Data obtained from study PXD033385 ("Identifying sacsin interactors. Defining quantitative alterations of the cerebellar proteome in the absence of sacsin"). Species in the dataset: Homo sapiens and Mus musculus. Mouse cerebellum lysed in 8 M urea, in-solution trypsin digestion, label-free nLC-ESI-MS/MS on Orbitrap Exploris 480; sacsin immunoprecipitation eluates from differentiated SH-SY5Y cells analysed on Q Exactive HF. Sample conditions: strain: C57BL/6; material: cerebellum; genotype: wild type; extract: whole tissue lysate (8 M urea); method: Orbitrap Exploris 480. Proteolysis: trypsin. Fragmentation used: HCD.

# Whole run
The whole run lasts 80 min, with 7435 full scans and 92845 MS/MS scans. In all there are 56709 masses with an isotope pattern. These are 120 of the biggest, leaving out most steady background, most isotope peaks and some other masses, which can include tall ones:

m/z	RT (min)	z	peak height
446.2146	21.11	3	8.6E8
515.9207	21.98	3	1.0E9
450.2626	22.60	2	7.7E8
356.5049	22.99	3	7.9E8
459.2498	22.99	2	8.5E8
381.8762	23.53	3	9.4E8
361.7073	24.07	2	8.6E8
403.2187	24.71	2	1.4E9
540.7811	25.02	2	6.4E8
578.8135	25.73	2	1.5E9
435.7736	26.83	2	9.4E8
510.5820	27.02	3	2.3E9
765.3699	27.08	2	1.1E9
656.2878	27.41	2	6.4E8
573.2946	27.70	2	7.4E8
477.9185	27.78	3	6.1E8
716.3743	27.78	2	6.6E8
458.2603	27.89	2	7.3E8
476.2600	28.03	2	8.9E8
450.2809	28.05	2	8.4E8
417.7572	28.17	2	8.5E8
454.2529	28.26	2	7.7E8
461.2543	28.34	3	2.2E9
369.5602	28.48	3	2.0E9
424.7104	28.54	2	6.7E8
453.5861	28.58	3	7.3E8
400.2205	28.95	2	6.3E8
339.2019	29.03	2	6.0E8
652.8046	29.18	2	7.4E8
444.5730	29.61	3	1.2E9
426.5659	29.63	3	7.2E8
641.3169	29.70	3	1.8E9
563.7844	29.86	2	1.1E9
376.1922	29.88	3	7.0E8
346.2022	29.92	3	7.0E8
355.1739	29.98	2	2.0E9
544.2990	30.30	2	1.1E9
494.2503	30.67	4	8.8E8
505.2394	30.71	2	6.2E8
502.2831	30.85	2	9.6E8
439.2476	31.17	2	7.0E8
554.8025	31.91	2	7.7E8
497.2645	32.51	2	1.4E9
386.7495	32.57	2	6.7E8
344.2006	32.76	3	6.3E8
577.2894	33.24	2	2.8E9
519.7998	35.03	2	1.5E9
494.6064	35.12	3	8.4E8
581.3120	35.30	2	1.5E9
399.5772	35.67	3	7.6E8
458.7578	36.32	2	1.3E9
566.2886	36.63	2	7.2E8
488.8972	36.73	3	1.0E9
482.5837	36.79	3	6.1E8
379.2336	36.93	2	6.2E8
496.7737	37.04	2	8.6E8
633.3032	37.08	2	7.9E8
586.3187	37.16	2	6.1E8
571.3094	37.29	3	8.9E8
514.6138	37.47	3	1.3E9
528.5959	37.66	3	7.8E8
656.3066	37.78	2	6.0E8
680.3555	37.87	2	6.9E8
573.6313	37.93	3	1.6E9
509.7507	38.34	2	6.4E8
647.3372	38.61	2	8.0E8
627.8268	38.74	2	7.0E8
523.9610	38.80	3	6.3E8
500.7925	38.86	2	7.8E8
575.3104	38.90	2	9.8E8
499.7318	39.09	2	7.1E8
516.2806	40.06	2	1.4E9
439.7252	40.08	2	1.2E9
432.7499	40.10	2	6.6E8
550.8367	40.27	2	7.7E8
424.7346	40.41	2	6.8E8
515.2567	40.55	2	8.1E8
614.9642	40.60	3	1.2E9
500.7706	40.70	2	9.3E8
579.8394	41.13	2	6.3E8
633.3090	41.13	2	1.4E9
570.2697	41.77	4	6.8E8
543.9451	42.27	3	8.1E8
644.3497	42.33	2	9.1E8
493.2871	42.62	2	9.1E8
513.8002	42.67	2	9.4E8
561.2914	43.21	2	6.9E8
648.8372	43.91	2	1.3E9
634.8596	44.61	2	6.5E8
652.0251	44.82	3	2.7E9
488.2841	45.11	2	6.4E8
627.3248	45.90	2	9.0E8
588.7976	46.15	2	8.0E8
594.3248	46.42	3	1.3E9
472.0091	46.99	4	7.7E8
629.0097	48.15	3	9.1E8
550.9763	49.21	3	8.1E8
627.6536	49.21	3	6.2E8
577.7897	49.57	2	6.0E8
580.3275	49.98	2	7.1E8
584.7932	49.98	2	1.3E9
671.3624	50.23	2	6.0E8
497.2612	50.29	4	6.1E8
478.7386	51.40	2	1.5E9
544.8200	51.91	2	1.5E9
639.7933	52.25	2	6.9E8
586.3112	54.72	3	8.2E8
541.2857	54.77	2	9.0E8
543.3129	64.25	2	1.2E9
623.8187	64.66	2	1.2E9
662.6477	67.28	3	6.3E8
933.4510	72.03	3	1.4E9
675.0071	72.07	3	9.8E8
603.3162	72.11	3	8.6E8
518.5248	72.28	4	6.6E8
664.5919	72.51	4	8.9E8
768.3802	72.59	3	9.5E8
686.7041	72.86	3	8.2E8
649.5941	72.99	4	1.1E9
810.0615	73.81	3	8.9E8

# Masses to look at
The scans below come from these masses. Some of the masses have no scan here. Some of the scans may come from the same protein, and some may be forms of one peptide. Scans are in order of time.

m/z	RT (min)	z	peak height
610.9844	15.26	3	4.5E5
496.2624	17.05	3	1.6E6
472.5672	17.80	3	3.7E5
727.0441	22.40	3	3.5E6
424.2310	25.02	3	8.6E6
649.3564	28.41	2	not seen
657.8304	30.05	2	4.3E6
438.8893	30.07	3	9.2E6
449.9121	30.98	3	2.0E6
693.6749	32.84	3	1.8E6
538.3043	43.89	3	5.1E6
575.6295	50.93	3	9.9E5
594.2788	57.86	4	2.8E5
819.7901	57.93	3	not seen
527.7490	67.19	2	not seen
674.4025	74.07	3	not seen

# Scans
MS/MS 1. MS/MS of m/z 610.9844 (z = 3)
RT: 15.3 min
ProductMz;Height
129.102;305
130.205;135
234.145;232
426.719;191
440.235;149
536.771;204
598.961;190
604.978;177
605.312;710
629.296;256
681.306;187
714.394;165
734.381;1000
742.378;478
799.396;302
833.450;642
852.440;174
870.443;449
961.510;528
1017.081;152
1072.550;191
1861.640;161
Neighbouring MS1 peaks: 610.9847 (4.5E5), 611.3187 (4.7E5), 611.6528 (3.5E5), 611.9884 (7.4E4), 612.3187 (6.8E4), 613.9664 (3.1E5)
Ranking:
1) QQRDTIQQVSQRESK, 90%
Source protein: Oxidation resistance protein 1 (Oxr1, Q4KMM3)
Peak annotations:
- 234.145: y2
- 734.381: y6
- 833.450: y7
- 961.510: y8
- 629.296: b5
- 742.378: b6
- 870.443: b7
- 799.396: b13^2+
- 129.102: y1-18
- 1072.550: y9-17
- 536.771: y9-17^2+
- 852.440: b7-18
- 426.719: b7-18^2+
- 714.394: a6
- 604.978: precursor-18^3+
- 605.312: precursor-17^3+

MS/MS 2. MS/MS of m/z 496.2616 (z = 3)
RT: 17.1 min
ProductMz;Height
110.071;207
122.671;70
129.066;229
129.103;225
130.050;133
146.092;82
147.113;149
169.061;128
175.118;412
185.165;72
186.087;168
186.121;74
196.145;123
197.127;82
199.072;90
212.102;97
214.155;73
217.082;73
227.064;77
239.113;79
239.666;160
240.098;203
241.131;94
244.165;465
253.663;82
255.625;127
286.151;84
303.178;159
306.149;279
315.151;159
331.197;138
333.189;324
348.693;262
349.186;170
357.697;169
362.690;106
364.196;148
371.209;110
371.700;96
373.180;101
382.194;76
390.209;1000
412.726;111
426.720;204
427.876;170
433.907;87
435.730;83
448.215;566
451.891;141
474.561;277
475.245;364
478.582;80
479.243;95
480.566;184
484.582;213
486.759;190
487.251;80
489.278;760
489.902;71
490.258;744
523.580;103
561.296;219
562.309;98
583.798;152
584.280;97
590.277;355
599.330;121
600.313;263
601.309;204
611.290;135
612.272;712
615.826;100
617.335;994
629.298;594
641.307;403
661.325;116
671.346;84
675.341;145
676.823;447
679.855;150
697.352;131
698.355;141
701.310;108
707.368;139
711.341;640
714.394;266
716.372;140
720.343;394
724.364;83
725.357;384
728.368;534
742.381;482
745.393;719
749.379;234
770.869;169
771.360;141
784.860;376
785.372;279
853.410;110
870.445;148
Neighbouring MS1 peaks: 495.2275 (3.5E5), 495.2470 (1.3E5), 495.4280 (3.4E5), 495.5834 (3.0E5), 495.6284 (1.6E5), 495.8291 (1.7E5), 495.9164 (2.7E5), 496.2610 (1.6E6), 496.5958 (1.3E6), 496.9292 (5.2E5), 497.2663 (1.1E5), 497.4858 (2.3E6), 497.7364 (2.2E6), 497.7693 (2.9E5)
Relative to scan 1, the neutral mass is about 344.17 Da lighter. Recurring here: that scan's b5, b6 and b7. Moved by the same mass: scan 1's y6 to 390.209 (y3 here), y7 to 489.278 (y4 here), y8 to 617.335 (y5 here).
Ranking:
1) QQRDTIQQVSQR, 99%
Source protein: Oxidation resistance protein 1 (Oxr1, Q4KMM3)
Peak annotations:
- 175.118: y1
- 303.178: y2
- 390.209: y3
- 489.278: y4
- 617.335: y5
- 745.393: y6
- 615.826: y10^2+
- 679.855: y11^2+
- 629.298: b5
- 315.151: b5^2+
- 742.381: b6
- 371.700: b6^2+
- 870.445: b7
- 435.730: b7^2+
- 286.151: y2-17
- 373.180: y3-17
- 599.330: y5-18
- 600.313: y5-17
- 728.368: y6-17
- 364.196: y6-18^2+
- 671.346: y11-17^2+
- 239.113: b2-18
- 240.098: b2-17
- 255.625: b4-18^2+
- 611.290: b5-18
- 612.272: b5-17
- 306.149: b5-18^2+
- 724.364: b6-18
- 725.357: b6-17
- 362.690: b6-18^2+
- 853.410: b7-17
- 426.720: b7-18^2+
- 583.798: b10-18^2+
- 584.280: b10-17^2+
- 490.258: precursor-18^3+
- 199.072: int DT-18
- 217.082: int DT

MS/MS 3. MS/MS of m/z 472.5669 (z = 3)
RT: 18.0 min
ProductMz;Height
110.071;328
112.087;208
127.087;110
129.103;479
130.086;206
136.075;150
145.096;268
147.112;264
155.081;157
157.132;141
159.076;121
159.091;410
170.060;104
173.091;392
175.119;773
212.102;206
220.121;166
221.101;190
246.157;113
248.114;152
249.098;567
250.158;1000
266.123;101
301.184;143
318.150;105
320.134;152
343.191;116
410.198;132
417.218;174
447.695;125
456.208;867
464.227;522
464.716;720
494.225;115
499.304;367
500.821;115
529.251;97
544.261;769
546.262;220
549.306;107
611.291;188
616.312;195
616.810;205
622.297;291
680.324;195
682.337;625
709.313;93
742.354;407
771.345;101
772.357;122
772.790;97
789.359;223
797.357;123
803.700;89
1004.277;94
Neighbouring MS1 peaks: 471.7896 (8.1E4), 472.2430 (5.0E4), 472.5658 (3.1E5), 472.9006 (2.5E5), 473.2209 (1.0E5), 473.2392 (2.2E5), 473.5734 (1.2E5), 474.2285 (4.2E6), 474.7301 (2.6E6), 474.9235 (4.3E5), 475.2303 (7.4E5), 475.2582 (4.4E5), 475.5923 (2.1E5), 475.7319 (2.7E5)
Ranking:
1) ATGVSAEDADPRAR, 90%
Source protein: Oxidation resistance protein 1 (Oxr1, Q4KMM3)
Peak annotations:
- 175.119: y1
- 246.157: y2
- 499.304: y4
- 250.158: y4^2+
- 343.191: y6^2+
- 544.261: y10^2+
- 622.297: y12^2+
- 173.091: b2
- 155.081: b2-18
- 212.102: b3-18
- 145.096: a2
- 112.087: immonium R-17

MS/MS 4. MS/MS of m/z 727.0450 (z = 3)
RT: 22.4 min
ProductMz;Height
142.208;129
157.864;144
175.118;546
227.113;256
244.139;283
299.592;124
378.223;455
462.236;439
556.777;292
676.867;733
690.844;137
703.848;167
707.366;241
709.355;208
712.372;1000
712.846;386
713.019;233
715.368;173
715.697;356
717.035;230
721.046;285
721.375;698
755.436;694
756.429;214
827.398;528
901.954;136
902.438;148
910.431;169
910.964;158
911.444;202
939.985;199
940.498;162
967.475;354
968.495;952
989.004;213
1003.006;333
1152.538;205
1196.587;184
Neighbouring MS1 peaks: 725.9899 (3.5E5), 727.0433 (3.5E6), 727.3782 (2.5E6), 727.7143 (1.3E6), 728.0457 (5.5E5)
Ranking:
1) SRGPSQVDREGPGTPPTTLAR, 90%
Source protein: Membrane-associated phosphatidylinositol transfer protein 1 (Pitpnm1, O35954)
Peak annotations:
- 175.118: y1
- 755.436: y7
- 378.223: y7^2+
- 676.867: y13^2+
- 939.985: y18^2+
- 968.495: y19^2+
- 244.139: b2
- 712.372: b7
- 827.398: b8
- 556.777: b10^2+
- 712.846: b14^2+
- 1003.006: b20^2+
- 227.113: b2-17
- 1152.538: b11-17
- 902.438: b18-17^2+
- 721.046: precursor-18^3+
- 721.375: precursor-18^3+ isotope

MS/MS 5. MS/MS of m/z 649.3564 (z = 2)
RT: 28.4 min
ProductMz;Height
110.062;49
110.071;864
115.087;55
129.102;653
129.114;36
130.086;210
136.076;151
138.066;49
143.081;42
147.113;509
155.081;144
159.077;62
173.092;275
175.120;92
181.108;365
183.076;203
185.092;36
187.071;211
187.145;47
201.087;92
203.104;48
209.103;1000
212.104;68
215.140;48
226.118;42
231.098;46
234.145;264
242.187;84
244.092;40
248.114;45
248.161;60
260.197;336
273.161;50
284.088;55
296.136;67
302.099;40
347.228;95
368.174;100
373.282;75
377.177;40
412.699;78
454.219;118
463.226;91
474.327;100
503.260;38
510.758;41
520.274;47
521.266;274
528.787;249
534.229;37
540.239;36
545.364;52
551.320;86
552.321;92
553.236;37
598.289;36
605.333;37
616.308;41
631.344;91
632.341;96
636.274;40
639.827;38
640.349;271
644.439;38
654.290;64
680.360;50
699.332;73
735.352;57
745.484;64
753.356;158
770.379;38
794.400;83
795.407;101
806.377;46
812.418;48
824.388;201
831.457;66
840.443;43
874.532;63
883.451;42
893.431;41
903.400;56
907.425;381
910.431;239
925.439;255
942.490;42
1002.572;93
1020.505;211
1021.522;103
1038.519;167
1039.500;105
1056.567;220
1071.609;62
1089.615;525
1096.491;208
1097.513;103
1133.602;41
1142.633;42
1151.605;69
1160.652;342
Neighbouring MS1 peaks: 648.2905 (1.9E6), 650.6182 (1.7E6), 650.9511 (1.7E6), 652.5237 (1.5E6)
Ranking:
1) HASQETVATILK, 99%
Source protein: InaD-like protein (Patj, Q63ZW7)
Peak annotations:
- 147.113: y1
- 260.197: y2
- 373.282: y3
- 474.327: y4
- 545.364: y5
- 644.439: y6
- 745.484: y7
- 874.532: y8
- 1002.572: y9
- 1089.615: y10
- 1160.652: y11
- 209.103: b2
- 296.136: b3
- 553.236: b5
- 654.290: b6
- 753.356: b7
- 377.177: b7^2+
- 824.388: b8
- 412.699: b8^2+
- 925.439: b9
- 463.226: b9^2+
- 1038.519: b10
- 1151.605: b11
- 129.102: y1-18
- 130.086: y1-17
- 242.187: y2-18
- 1071.609: y10-18
- 1142.633: y11-18
- 636.274: b6-18
- 735.352: b7-18
- 368.174: b7-18^2+
- 806.377: b8-18
- 907.425: b9-18
- 454.219: b9-18^2+
- 1020.505: b10-18
- 510.758: b10-18^2+
- 1133.602: b11-18
- 181.108: a2
- 640.349: precursor-18^2+
- 155.081: int AT-18
- 159.077: int AS
- 173.092: int AT
- 187.145: int TI-28
- 203.104: int ET-28
- 215.140: int TI
- 231.098: int ET
- 110.071: immonium H
Probably co-isolated: EAGEDNEGFLSK (2+), giving b2 201.087, y2 234.145, y3 347.228, y5 551.320, y6 680.360, y7 794.400

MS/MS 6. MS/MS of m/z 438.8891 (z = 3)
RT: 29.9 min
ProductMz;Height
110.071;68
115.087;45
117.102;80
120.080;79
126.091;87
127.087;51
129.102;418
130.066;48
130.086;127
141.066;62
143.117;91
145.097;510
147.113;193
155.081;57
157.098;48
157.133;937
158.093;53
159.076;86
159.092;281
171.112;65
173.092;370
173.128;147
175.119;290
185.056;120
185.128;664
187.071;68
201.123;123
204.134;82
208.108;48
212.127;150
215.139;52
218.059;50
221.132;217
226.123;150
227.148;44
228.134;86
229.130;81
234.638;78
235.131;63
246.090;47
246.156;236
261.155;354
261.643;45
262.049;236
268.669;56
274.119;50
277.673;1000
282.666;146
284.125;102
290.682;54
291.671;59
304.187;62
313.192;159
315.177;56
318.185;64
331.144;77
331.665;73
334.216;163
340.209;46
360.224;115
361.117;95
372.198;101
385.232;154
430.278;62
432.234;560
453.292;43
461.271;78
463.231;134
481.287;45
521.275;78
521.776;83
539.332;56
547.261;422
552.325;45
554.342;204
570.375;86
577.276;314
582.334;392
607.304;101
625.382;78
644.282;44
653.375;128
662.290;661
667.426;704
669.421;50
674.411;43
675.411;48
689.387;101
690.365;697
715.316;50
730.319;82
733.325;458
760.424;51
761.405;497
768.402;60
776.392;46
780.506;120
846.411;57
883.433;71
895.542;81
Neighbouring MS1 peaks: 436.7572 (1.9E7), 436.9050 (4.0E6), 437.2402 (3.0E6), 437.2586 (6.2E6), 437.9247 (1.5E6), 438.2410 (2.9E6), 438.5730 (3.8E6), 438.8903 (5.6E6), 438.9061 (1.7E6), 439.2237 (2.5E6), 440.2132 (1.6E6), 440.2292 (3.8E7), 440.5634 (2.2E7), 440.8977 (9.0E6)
Ranking:
1) TGRGPLADDWAR, 99%
Source protein: Membrane-associated phosphatidylinositol transfer protein 1 (Pitpnm1, O35954)
Peak annotations:
- 175.119: y1
- 246.156: y2
- 432.234: y3
- 547.261: y4
- 662.290: y5
- 733.325: y6
- 846.411: y7
- 607.304: y11^2+
- 159.076: b2
- 315.177: b3
- 158.093: b3^2+
- 372.198: b4
- 235.131: b5^2+
- 582.334: b6
- 291.671: b6^2+
- 653.375: b7
- 768.402: b8
- 883.433: b9
- 229.130: y2-17
- 208.108: y3-17^2+
- 644.282: y5-18
- 715.316: y6-18
- 463.231: y8-18^2+
- 141.066: b2-18
- 226.123: b5-18^2+
- 282.666: b6-18^2+
- 318.185: b7-18^2+
- 554.342: a6
- 625.382: a7
- 159.092: immonium W

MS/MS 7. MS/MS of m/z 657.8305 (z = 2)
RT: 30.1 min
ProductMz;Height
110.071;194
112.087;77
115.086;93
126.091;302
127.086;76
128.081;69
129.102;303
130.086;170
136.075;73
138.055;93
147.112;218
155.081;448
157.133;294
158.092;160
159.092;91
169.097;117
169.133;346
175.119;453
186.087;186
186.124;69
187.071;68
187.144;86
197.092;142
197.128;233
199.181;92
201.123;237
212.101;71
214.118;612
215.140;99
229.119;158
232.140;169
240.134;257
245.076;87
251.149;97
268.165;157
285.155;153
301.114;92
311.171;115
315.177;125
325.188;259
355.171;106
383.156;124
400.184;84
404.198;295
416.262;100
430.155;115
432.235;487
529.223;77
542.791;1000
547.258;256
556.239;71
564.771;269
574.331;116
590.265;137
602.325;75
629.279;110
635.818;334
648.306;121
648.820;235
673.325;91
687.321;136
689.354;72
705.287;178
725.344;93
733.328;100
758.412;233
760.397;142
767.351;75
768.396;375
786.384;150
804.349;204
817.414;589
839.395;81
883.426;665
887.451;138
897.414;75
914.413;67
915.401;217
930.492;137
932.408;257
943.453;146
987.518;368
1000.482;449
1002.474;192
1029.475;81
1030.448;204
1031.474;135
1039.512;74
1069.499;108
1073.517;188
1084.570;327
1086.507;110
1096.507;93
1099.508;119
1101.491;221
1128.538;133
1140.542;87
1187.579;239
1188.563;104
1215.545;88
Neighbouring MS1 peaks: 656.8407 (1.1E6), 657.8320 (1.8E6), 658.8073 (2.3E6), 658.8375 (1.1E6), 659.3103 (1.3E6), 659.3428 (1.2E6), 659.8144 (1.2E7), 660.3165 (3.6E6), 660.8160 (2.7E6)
Same neutral mass as scan 6, at another charge and at about the same time. Shared peaks include that scan's b3, b8, b9, y1, y3, y4 and y6.
Ranking:
1) TGRGPLADDWAR, 99%
Source protein: Membrane-associated phosphatidylinositol transfer protein 1 (Pitpnm1, O35954)
Peak annotations:
- 175.119: y1
- 432.235: y3
- 547.258: y4
- 733.328: y6
- 943.453: y8
- 1000.482: y9
- 315.177: b3
- 768.396: b8
- 883.426: b9
- 1069.499: b10
- 1140.542: b11
- 158.092: y1-17
- 355.171: b4-17
- 648.820: precursor-18^2+
- 268.165: int GPL
- 112.087: immonium R-17
- 159.092: immonium W

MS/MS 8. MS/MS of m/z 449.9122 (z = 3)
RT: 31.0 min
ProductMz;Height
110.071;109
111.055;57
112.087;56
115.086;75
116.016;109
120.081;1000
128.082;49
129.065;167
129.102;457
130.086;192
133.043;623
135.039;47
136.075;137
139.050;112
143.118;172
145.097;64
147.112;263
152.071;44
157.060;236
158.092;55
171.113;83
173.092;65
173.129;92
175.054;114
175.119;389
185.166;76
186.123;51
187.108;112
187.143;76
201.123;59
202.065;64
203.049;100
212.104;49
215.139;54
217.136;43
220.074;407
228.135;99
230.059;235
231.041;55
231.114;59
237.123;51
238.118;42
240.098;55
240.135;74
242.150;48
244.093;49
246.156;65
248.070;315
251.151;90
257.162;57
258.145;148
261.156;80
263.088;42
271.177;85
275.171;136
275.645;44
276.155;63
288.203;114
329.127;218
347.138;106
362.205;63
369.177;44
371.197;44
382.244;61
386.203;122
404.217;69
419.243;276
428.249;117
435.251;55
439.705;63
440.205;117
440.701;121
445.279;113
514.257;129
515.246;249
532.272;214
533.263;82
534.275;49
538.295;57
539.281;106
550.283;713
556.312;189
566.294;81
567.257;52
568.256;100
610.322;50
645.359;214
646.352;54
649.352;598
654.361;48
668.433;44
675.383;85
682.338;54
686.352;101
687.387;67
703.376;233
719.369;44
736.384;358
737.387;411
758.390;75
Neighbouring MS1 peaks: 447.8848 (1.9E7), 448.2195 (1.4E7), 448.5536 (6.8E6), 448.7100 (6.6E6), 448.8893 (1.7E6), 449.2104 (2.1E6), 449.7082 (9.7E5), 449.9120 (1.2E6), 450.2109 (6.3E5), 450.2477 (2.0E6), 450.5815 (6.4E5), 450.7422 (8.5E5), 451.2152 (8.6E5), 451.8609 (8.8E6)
Ranking:
1) KLADQFLQEQK, 99%
Source protein: Protein GOLM2 (Golm2, Q6P2L7)
Peak annotations:
- 147.112: y1
- 275.171: y2
- 404.217: y3
- 532.272: y4
- 645.359: y5
- 610.322: y10^2+
- 428.249: b4
- 556.312: b5
- 703.376: b6
- 129.102: y1-18
- 130.086: y1-17
- 257.162: y2-18
- 258.145: y2-17
- 386.203: y3-18
- 514.257: y4-18
- 515.246: y4-17
- 538.295: b5-18
- 539.281: b5-17
- 686.352: b6-17
- 675.383: a6
- 120.081: immonium F

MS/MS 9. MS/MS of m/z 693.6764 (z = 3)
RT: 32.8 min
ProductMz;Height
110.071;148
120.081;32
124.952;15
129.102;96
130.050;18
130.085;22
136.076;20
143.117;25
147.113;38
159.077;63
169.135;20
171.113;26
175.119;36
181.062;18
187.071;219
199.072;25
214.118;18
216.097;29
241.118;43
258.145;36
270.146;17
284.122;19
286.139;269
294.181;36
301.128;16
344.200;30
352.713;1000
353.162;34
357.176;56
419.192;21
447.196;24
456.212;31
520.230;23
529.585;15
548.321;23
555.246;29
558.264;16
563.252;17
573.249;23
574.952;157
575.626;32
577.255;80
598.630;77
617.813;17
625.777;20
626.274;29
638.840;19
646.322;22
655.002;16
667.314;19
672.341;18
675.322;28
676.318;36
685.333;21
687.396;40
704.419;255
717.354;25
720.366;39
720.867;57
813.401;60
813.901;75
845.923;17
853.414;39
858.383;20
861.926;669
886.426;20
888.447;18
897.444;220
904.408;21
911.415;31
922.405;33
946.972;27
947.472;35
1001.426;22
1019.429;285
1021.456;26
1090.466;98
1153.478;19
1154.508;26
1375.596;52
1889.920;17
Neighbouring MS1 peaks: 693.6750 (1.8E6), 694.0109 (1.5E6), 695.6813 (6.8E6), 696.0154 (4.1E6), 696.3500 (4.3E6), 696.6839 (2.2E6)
Ranking:
1) DAVAPGEYKAEEDPRLYR, 90%
Source protein: Membrane-associated phosphatidylinositol transfer protein 1 (Pitpnm1, O35954)
Peak annotations:
- 175.119: y1
- 704.419: y5
- 352.713: y5^2+
- 638.840: y10^2+
- 720.366: y11^2+
- 813.401: y13^2+
- 861.926: y14^2+
- 897.444: y15^2+
- 598.630: y15^3+
- 946.972: y16^2+
- 187.071: b2
- 286.139: b3
- 357.176: b4
- 1375.596: b13
- 687.396: y5-17
- 344.200: y5-17^2+
- 853.414: y14-17^2+
- 159.077: a2
- 258.145: a3
- 143.117: int AV-28
- 171.113: int AV
- 284.122: int PGE
- 646.322: int PGEYKA
- 136.076: immonium Y
- 720.867: y11^2+ isotope
- 813.901: y13^2+ isotope
- 947.472: y16^2+ isotope

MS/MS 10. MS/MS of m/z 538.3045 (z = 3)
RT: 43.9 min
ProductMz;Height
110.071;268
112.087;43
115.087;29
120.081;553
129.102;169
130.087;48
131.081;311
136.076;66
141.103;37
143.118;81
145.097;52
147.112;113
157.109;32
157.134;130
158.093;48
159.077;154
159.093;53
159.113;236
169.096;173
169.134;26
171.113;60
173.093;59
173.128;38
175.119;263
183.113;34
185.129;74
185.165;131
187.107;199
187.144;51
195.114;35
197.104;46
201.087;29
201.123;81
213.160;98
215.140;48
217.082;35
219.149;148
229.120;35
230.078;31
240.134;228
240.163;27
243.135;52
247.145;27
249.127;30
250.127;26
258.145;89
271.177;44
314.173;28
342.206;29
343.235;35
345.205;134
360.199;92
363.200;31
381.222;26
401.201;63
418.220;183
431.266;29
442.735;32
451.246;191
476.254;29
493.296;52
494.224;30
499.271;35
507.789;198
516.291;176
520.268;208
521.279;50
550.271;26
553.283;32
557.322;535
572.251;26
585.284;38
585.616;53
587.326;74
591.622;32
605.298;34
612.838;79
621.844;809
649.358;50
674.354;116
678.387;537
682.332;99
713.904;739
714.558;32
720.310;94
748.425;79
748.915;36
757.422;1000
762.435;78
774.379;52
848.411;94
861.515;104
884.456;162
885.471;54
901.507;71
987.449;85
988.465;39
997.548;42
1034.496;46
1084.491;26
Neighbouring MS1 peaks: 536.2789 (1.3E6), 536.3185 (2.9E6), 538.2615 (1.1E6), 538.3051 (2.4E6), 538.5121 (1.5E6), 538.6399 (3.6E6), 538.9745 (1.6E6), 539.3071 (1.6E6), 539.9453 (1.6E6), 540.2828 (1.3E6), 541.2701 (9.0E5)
Ranking:
1) VSALEVLPDRVATSR, 99%
Source protein: Spindlin-1 (Spin1, Q61142)
Peak annotations:
- 175.119: y1
- 363.200: y3
- 345.205: y6^2+
- 451.246: y8^2+
- 507.789: y9^2+
- 557.322: y10^2+
- 621.844: y11^2+
- 678.387: y12^2+
- 713.904: y13^2+
- 757.422: y14^2+
- 187.107: b2
- 258.145: b3
- 157.109: y1-18
- 158.093: y1-17
- 884.456: y8-17
- 442.735: y8-17^2+
- 997.548: y9-17
- 499.271: y9-17^2+
- 612.838: y11-18^2+
- 748.915: y14-17^2+
- 169.096: b2-18
- 240.134: b3-18
- 159.113: a2
- 131.081: int SA-28
- 143.118: int VA-28
- 145.097: int AT-28
- 157.134: int AL-28
- 159.077: int SA
- 171.113: int VA
- 173.093: int AT
- 185.129: int AL
- 185.165: int VL-28
- 201.123: int EV-28
- 213.160: int VL
- 215.140: int LE-28
- 229.120: int EV
- 243.135: int LE
- 314.173: int ALE
- 401.201: int SALE
- 112.087: immonium R-17

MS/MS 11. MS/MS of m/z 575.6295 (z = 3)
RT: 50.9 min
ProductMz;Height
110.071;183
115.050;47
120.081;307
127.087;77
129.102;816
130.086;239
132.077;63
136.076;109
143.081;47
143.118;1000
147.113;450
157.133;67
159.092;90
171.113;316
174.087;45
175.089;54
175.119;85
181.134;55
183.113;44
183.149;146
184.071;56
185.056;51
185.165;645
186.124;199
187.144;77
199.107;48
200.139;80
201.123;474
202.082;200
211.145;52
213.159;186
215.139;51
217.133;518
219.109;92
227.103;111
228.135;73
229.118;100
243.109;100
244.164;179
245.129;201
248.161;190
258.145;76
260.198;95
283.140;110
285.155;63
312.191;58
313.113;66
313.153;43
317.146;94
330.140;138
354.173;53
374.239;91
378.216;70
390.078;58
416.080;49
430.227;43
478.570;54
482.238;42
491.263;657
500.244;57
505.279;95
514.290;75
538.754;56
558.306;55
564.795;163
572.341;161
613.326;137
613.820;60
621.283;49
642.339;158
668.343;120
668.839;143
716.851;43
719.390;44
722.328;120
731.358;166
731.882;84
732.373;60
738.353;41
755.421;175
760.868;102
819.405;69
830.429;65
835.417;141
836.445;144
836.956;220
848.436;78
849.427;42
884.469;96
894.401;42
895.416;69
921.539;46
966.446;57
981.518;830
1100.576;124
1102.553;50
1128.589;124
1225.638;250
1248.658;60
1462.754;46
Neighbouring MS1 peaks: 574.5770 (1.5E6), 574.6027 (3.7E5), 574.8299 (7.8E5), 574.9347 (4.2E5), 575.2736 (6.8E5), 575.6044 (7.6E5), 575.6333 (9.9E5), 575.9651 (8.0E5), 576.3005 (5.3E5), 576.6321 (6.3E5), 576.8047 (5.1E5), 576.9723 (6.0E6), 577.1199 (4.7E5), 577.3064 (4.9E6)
Ranking:
1) GISNQPFPELHCAALK, 99%
Source protein: 26S proteasome non-ATPase regulatory subunit 5 (Psmd5, Q8BJY1)
Peak annotations:
- 147.113: y1
- 260.198: y2
- 505.279: y5
- 642.339: y6
- 755.421: y7
- 378.216: y7^2+
- 884.469: y8
- 981.518: y9
- 491.263: y9^2+
- 1128.589: y10
- 564.795: y10^2+
- 1225.638: y11
- 613.326: y11^2+
- 171.113: b2
- 258.145: b3
- 500.244: b5
- 129.102: y1-18
- 130.086: y1-17
- 668.343: y12-18^2+
- 668.839: y12-17^2+
- 354.173: b4-18
- 482.238: b5-18
- 143.118: a2
- 143.081: int AA
- 174.087: int SN-28
- 183.113: int IS-18
- 184.071: int SN-18
- 199.107: int PE-28
- 201.123: int IS
- 202.082: int SN
- 217.133: int PF-28
- 227.103: int PE
- 243.109: int NQ
- 245.129: int PF
- 330.140: int SNQ
- 110.071: immonium H
- 120.081: immonium F

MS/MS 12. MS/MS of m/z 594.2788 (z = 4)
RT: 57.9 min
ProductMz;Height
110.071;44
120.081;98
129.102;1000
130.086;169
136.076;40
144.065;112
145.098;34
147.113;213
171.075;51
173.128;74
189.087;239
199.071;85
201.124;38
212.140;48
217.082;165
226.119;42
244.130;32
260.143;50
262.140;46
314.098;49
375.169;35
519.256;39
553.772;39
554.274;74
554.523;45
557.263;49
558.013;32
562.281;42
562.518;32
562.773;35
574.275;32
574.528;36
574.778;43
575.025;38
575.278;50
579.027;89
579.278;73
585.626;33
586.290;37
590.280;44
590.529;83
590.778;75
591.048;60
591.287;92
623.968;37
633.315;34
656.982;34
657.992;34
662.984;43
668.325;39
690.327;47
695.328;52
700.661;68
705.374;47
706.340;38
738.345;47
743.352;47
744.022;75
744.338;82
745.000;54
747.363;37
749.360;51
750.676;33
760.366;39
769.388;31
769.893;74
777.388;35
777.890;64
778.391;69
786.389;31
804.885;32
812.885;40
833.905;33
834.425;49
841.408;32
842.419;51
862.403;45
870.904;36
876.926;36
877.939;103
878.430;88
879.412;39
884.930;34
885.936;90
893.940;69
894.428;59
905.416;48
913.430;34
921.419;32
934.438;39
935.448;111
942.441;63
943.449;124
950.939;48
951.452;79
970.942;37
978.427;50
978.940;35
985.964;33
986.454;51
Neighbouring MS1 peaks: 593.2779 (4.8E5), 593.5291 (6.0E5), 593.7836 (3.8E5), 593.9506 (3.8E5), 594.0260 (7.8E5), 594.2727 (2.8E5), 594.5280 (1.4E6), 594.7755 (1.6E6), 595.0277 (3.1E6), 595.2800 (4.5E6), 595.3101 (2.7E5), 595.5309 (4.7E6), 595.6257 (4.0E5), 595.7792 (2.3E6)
Ranking:
1) RFSDRSLC[Carbamidomethyl]SASAGSDDQSLWK selected as M+1, 20%
2) KM[Oxidation]VEEVFSNAIDC[Carbamidomethyl]LSDEDKK selected as M+1, 10%
Different peptides fit this precursor.
Peak annotations for the first candidate:
- 147.113: y1
- 934.438: y17^2+
- 749.360: b6
- 590.778: b10^2+
- 129.102: y1-18
- 130.086: y1-17
- 120.081: immonium F

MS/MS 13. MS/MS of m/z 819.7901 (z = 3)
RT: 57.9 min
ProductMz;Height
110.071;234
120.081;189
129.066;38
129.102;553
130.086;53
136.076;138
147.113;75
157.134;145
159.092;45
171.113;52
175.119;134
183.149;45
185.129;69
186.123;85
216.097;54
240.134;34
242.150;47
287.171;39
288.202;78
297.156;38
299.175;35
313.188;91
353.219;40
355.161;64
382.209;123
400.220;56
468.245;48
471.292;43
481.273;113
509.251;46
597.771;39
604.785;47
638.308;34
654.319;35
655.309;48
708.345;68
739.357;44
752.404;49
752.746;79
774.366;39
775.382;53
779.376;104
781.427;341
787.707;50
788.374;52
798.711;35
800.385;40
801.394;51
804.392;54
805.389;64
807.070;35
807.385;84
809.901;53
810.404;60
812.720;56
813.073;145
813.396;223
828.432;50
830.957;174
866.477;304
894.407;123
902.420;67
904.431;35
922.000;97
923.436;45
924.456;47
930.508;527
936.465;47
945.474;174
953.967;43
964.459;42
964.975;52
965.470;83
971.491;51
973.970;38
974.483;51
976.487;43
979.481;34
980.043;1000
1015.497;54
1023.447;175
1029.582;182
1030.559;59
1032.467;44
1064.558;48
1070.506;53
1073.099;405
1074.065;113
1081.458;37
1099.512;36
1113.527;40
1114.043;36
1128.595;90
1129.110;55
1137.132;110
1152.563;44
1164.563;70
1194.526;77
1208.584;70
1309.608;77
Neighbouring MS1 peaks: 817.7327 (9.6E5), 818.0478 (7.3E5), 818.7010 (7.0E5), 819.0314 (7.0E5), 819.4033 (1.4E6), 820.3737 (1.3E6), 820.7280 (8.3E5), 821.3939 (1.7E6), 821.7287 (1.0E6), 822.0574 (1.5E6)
Ranking:
1) ALQSVVQAVPLHELREQAAELR, 90%
Source protein: 26S proteasome non-ATPase regulatory subunit 5 (Psmd5, Q8BJY1)
Peak annotations:
- 175.119: y1
- 288.202: y2
- 781.427: y13^2+
- 830.957: y14^2+
- 866.477: y15^2+
- 930.508: y16^2+
- 980.043: y17^2+
- 1029.582: y18^2+
- 1073.099: y19^2+
- 1137.132: y20^2+
- 185.129: b2
- 313.188: b3
- 400.220: b4
- 922.000: y16-17^2+
- 1128.595: y20-17^2+
- 382.209: b4-18
- 481.273: b5-18
- 157.134: a2
- 171.113: int AV
- 216.097: int QS
- 242.150: int LQ
- 110.071: immonium H

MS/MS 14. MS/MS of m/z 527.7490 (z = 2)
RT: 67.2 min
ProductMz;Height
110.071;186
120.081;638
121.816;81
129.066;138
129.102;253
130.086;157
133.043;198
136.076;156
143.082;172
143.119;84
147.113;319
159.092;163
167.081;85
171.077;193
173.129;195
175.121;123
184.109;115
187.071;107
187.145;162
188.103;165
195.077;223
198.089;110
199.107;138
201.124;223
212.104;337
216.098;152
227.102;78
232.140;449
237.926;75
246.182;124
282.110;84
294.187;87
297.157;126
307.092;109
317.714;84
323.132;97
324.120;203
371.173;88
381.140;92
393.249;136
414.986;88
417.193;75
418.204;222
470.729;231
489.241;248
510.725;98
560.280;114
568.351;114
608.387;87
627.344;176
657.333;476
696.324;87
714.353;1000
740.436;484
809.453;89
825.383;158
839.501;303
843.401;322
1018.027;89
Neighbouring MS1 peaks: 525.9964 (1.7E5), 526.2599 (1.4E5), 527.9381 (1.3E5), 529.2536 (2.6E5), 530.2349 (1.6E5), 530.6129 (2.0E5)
Ranking:
1) NPEGPAAADGR, 99%
Source protein: InaD-like protein (Patj, Q63ZW7)
Peak annotations:
- 175.121: y1
- 232.140: y2
- 418.204: y4
- 489.241: y5
- 560.280: y6
- 657.333: y7
- 714.353: y8
- 843.401: y9
- 470.729: y10^2+
- 212.104: b2
- 825.383: y9-18
- 195.077: b2-17
- 323.132: b3-18
- 324.120: b3-17
- 381.140: b4-17
- 184.109: a2
- 297.157: int GPAA

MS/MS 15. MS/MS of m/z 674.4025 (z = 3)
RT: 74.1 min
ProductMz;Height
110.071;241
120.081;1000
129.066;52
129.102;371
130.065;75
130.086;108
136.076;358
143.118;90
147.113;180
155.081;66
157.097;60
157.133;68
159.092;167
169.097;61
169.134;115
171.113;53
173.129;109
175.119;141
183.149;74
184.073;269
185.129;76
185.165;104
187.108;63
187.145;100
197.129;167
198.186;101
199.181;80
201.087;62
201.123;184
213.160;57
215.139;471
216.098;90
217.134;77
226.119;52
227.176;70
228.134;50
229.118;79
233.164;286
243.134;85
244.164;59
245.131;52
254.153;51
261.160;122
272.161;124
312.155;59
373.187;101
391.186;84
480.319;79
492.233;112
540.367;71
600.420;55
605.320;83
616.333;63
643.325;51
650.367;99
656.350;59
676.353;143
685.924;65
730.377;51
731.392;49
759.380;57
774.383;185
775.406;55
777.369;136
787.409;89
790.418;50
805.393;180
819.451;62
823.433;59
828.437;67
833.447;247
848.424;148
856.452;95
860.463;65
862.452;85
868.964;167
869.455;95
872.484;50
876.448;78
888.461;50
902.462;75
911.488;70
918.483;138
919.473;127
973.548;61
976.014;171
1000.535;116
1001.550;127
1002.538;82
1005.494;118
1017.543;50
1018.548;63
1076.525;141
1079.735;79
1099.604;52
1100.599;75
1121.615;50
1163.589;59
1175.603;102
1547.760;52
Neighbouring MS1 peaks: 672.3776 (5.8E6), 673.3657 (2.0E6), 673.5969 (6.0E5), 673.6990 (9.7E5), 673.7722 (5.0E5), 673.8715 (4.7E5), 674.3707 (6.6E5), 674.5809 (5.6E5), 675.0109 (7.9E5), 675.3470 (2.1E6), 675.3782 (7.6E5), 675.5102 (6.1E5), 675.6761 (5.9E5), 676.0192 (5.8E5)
Ranking:
1) VSGFFLFGSPLGLVLALRK, 90%
Source protein: Membrane-associated phosphatidylinositol transfer protein 1 (Pitpnm1, O35954)
Peak annotations:
- 147.113: y1
- 600.420: y5
- 1079.735: y10
- 540.367: y10^2+
- 685.924: y13^2+
- 187.108: b2
- 129.102: y1-18
- 130.086: y1-17
- 169.097: b2-18
- 226.119: b3-18
- 373.187: b4-18
- 120.081: immonium F

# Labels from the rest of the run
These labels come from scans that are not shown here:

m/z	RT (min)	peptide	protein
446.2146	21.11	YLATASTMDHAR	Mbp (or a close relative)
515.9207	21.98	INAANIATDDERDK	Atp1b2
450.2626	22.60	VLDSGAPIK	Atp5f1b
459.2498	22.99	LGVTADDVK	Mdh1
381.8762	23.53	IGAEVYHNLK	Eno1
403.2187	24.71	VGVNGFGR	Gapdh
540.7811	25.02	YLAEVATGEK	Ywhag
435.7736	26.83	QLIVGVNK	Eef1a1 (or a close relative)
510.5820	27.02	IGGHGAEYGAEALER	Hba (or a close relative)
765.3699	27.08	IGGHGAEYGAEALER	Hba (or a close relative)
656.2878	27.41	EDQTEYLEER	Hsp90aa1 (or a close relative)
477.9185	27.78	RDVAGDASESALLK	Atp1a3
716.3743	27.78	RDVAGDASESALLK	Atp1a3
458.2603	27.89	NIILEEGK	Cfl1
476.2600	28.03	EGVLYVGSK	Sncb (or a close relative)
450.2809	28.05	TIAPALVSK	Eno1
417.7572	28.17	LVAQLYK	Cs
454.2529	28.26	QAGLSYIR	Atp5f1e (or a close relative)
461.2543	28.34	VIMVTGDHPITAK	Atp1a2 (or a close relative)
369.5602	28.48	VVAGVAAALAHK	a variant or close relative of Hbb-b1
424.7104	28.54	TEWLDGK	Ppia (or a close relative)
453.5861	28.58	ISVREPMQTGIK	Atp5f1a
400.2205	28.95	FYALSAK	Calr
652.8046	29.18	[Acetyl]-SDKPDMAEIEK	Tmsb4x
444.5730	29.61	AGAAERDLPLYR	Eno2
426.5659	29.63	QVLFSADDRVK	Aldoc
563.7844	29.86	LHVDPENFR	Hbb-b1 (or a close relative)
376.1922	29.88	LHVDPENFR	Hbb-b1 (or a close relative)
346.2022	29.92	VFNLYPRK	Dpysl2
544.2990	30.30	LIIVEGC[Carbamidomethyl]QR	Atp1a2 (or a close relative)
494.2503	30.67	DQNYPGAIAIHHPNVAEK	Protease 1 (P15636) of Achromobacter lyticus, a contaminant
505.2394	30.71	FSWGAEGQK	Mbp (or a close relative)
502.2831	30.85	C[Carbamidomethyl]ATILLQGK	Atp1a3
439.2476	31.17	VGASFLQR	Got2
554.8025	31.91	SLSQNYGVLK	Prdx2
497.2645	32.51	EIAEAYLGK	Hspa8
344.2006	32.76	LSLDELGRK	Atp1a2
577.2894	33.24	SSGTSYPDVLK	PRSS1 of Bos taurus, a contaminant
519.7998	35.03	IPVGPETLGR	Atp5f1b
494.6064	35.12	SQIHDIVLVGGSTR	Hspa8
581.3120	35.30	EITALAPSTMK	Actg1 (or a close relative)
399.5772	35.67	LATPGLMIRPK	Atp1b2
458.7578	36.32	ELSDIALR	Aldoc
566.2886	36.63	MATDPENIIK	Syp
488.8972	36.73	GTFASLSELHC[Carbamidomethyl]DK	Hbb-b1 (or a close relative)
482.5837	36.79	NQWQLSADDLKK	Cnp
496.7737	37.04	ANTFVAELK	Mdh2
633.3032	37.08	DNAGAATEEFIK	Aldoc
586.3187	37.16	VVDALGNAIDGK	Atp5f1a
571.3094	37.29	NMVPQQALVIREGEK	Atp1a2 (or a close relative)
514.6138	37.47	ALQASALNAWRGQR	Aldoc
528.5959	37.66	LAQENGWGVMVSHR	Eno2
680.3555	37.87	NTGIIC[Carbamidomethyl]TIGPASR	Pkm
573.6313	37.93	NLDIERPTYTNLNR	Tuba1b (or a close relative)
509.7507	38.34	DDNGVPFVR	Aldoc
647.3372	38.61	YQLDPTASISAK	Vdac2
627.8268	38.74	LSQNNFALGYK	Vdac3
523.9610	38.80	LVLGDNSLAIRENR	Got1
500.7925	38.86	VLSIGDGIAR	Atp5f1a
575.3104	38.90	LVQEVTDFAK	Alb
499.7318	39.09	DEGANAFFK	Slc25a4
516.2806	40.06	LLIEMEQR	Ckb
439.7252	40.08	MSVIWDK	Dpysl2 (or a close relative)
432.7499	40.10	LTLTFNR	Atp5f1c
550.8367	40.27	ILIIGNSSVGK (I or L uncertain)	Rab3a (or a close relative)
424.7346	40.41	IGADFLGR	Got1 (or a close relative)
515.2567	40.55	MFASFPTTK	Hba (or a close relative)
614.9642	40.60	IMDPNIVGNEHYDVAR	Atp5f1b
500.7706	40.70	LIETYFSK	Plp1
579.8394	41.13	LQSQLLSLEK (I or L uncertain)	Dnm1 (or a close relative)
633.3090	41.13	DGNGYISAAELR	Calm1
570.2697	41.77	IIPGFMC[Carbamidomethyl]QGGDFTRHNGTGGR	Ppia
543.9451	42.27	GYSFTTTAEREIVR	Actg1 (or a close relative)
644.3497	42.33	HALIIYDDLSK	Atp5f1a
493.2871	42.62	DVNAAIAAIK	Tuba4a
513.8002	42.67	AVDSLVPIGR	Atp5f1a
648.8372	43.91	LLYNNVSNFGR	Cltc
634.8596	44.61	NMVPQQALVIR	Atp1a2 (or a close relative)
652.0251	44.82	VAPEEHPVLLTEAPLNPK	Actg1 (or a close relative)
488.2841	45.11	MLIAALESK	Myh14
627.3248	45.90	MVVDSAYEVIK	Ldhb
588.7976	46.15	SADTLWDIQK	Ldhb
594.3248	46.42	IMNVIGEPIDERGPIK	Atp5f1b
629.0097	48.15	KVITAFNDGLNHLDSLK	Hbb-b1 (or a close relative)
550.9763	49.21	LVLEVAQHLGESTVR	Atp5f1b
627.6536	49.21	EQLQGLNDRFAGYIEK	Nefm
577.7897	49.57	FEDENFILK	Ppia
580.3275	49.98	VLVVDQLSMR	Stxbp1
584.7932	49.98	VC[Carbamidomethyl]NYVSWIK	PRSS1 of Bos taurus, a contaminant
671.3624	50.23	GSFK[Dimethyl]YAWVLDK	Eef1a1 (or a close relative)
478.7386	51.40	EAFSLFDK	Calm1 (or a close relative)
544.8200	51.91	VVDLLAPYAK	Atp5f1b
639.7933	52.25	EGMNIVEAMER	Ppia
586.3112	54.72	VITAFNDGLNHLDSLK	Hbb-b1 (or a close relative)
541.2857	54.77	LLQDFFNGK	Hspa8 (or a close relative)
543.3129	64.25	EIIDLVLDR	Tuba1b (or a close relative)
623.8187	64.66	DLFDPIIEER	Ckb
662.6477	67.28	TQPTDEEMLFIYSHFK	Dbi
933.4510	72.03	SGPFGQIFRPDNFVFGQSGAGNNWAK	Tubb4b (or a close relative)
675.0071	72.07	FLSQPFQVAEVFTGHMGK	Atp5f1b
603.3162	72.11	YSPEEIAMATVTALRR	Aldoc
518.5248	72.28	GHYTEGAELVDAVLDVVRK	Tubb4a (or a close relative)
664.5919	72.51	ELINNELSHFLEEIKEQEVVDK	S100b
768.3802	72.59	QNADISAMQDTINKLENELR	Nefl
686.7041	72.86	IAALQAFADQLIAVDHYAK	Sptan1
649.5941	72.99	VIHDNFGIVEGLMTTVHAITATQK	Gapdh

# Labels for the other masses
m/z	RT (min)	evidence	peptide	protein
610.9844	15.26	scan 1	QQRDTIQQVSQRESK	Oxr1
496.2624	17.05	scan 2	QQRDTIQQVSQR	Oxr1
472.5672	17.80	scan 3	ATGVSAEDADPRAR	Oxr1
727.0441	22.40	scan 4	SRGPSQVDREGPGTPPTTLAR	Pitpnm1
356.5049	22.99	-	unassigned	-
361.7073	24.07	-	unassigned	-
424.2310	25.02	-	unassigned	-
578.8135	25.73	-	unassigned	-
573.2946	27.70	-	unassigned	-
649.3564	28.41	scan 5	HASQETVATILK	Patj
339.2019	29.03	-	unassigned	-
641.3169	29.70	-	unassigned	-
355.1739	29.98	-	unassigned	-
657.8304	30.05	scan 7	TGRGPLADDWAR	Pitpnm1
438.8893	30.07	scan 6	TGRGPLADDWAR	Pitpnm1
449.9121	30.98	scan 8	KLADQFLQEQK	Golm2
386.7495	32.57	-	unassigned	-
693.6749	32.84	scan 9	DAVAPGEYKAEEDPRLYR	Pitpnm1
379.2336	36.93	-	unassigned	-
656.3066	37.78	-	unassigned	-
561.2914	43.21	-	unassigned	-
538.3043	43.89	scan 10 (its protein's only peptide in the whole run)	VSALEVLPDRVATSR	Spin1 (rests on one peptide)
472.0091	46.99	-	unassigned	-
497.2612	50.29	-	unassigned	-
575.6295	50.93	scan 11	GISNQPFPELHCAALK	Psmd5
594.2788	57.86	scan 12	RFSDRSLC[Carbamidomethyl]SASAGSDDQSLWK selected as M+1 (only a guess)	-
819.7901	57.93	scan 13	ALQSVVQAVPLHELREQAAELR	Psmd5
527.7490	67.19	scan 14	NPEGPAAADGR	Patj
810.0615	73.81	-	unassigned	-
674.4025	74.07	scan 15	VSGFFLFGSPLGLVLALRK	Pitpnm1

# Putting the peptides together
- Scans 1, 2 and 3: 3 peptides of Oxidation resistance protein 1 (Oxr1, Q4KMM3). These scans cover residues 304-317 and 509-523 of its 866 residues.
- Scans 4, 6, 7, 9 and 15: 4 peptides of Membrane-associated phosphatidylinositol transfer protein 1 (Pitpnm1, O35954). These scans cover residues 146-163, 167-178, 689-707 and 1209-1229 of its 1243 residues.
- Scans 5 and 14: 2 peptides of InaD-like protein (Patj, Q63ZW7). These scans cover residues 1276-1286 and 1625-1636 of its 1834 residues.
- Scans 11 and 13: 2 peptides of 26S proteasome non-ATPase regulatory subunit 5 (Psmd5, Q8BJY1). These scans cover residues 24-45 and 401-416 of its 504 residues.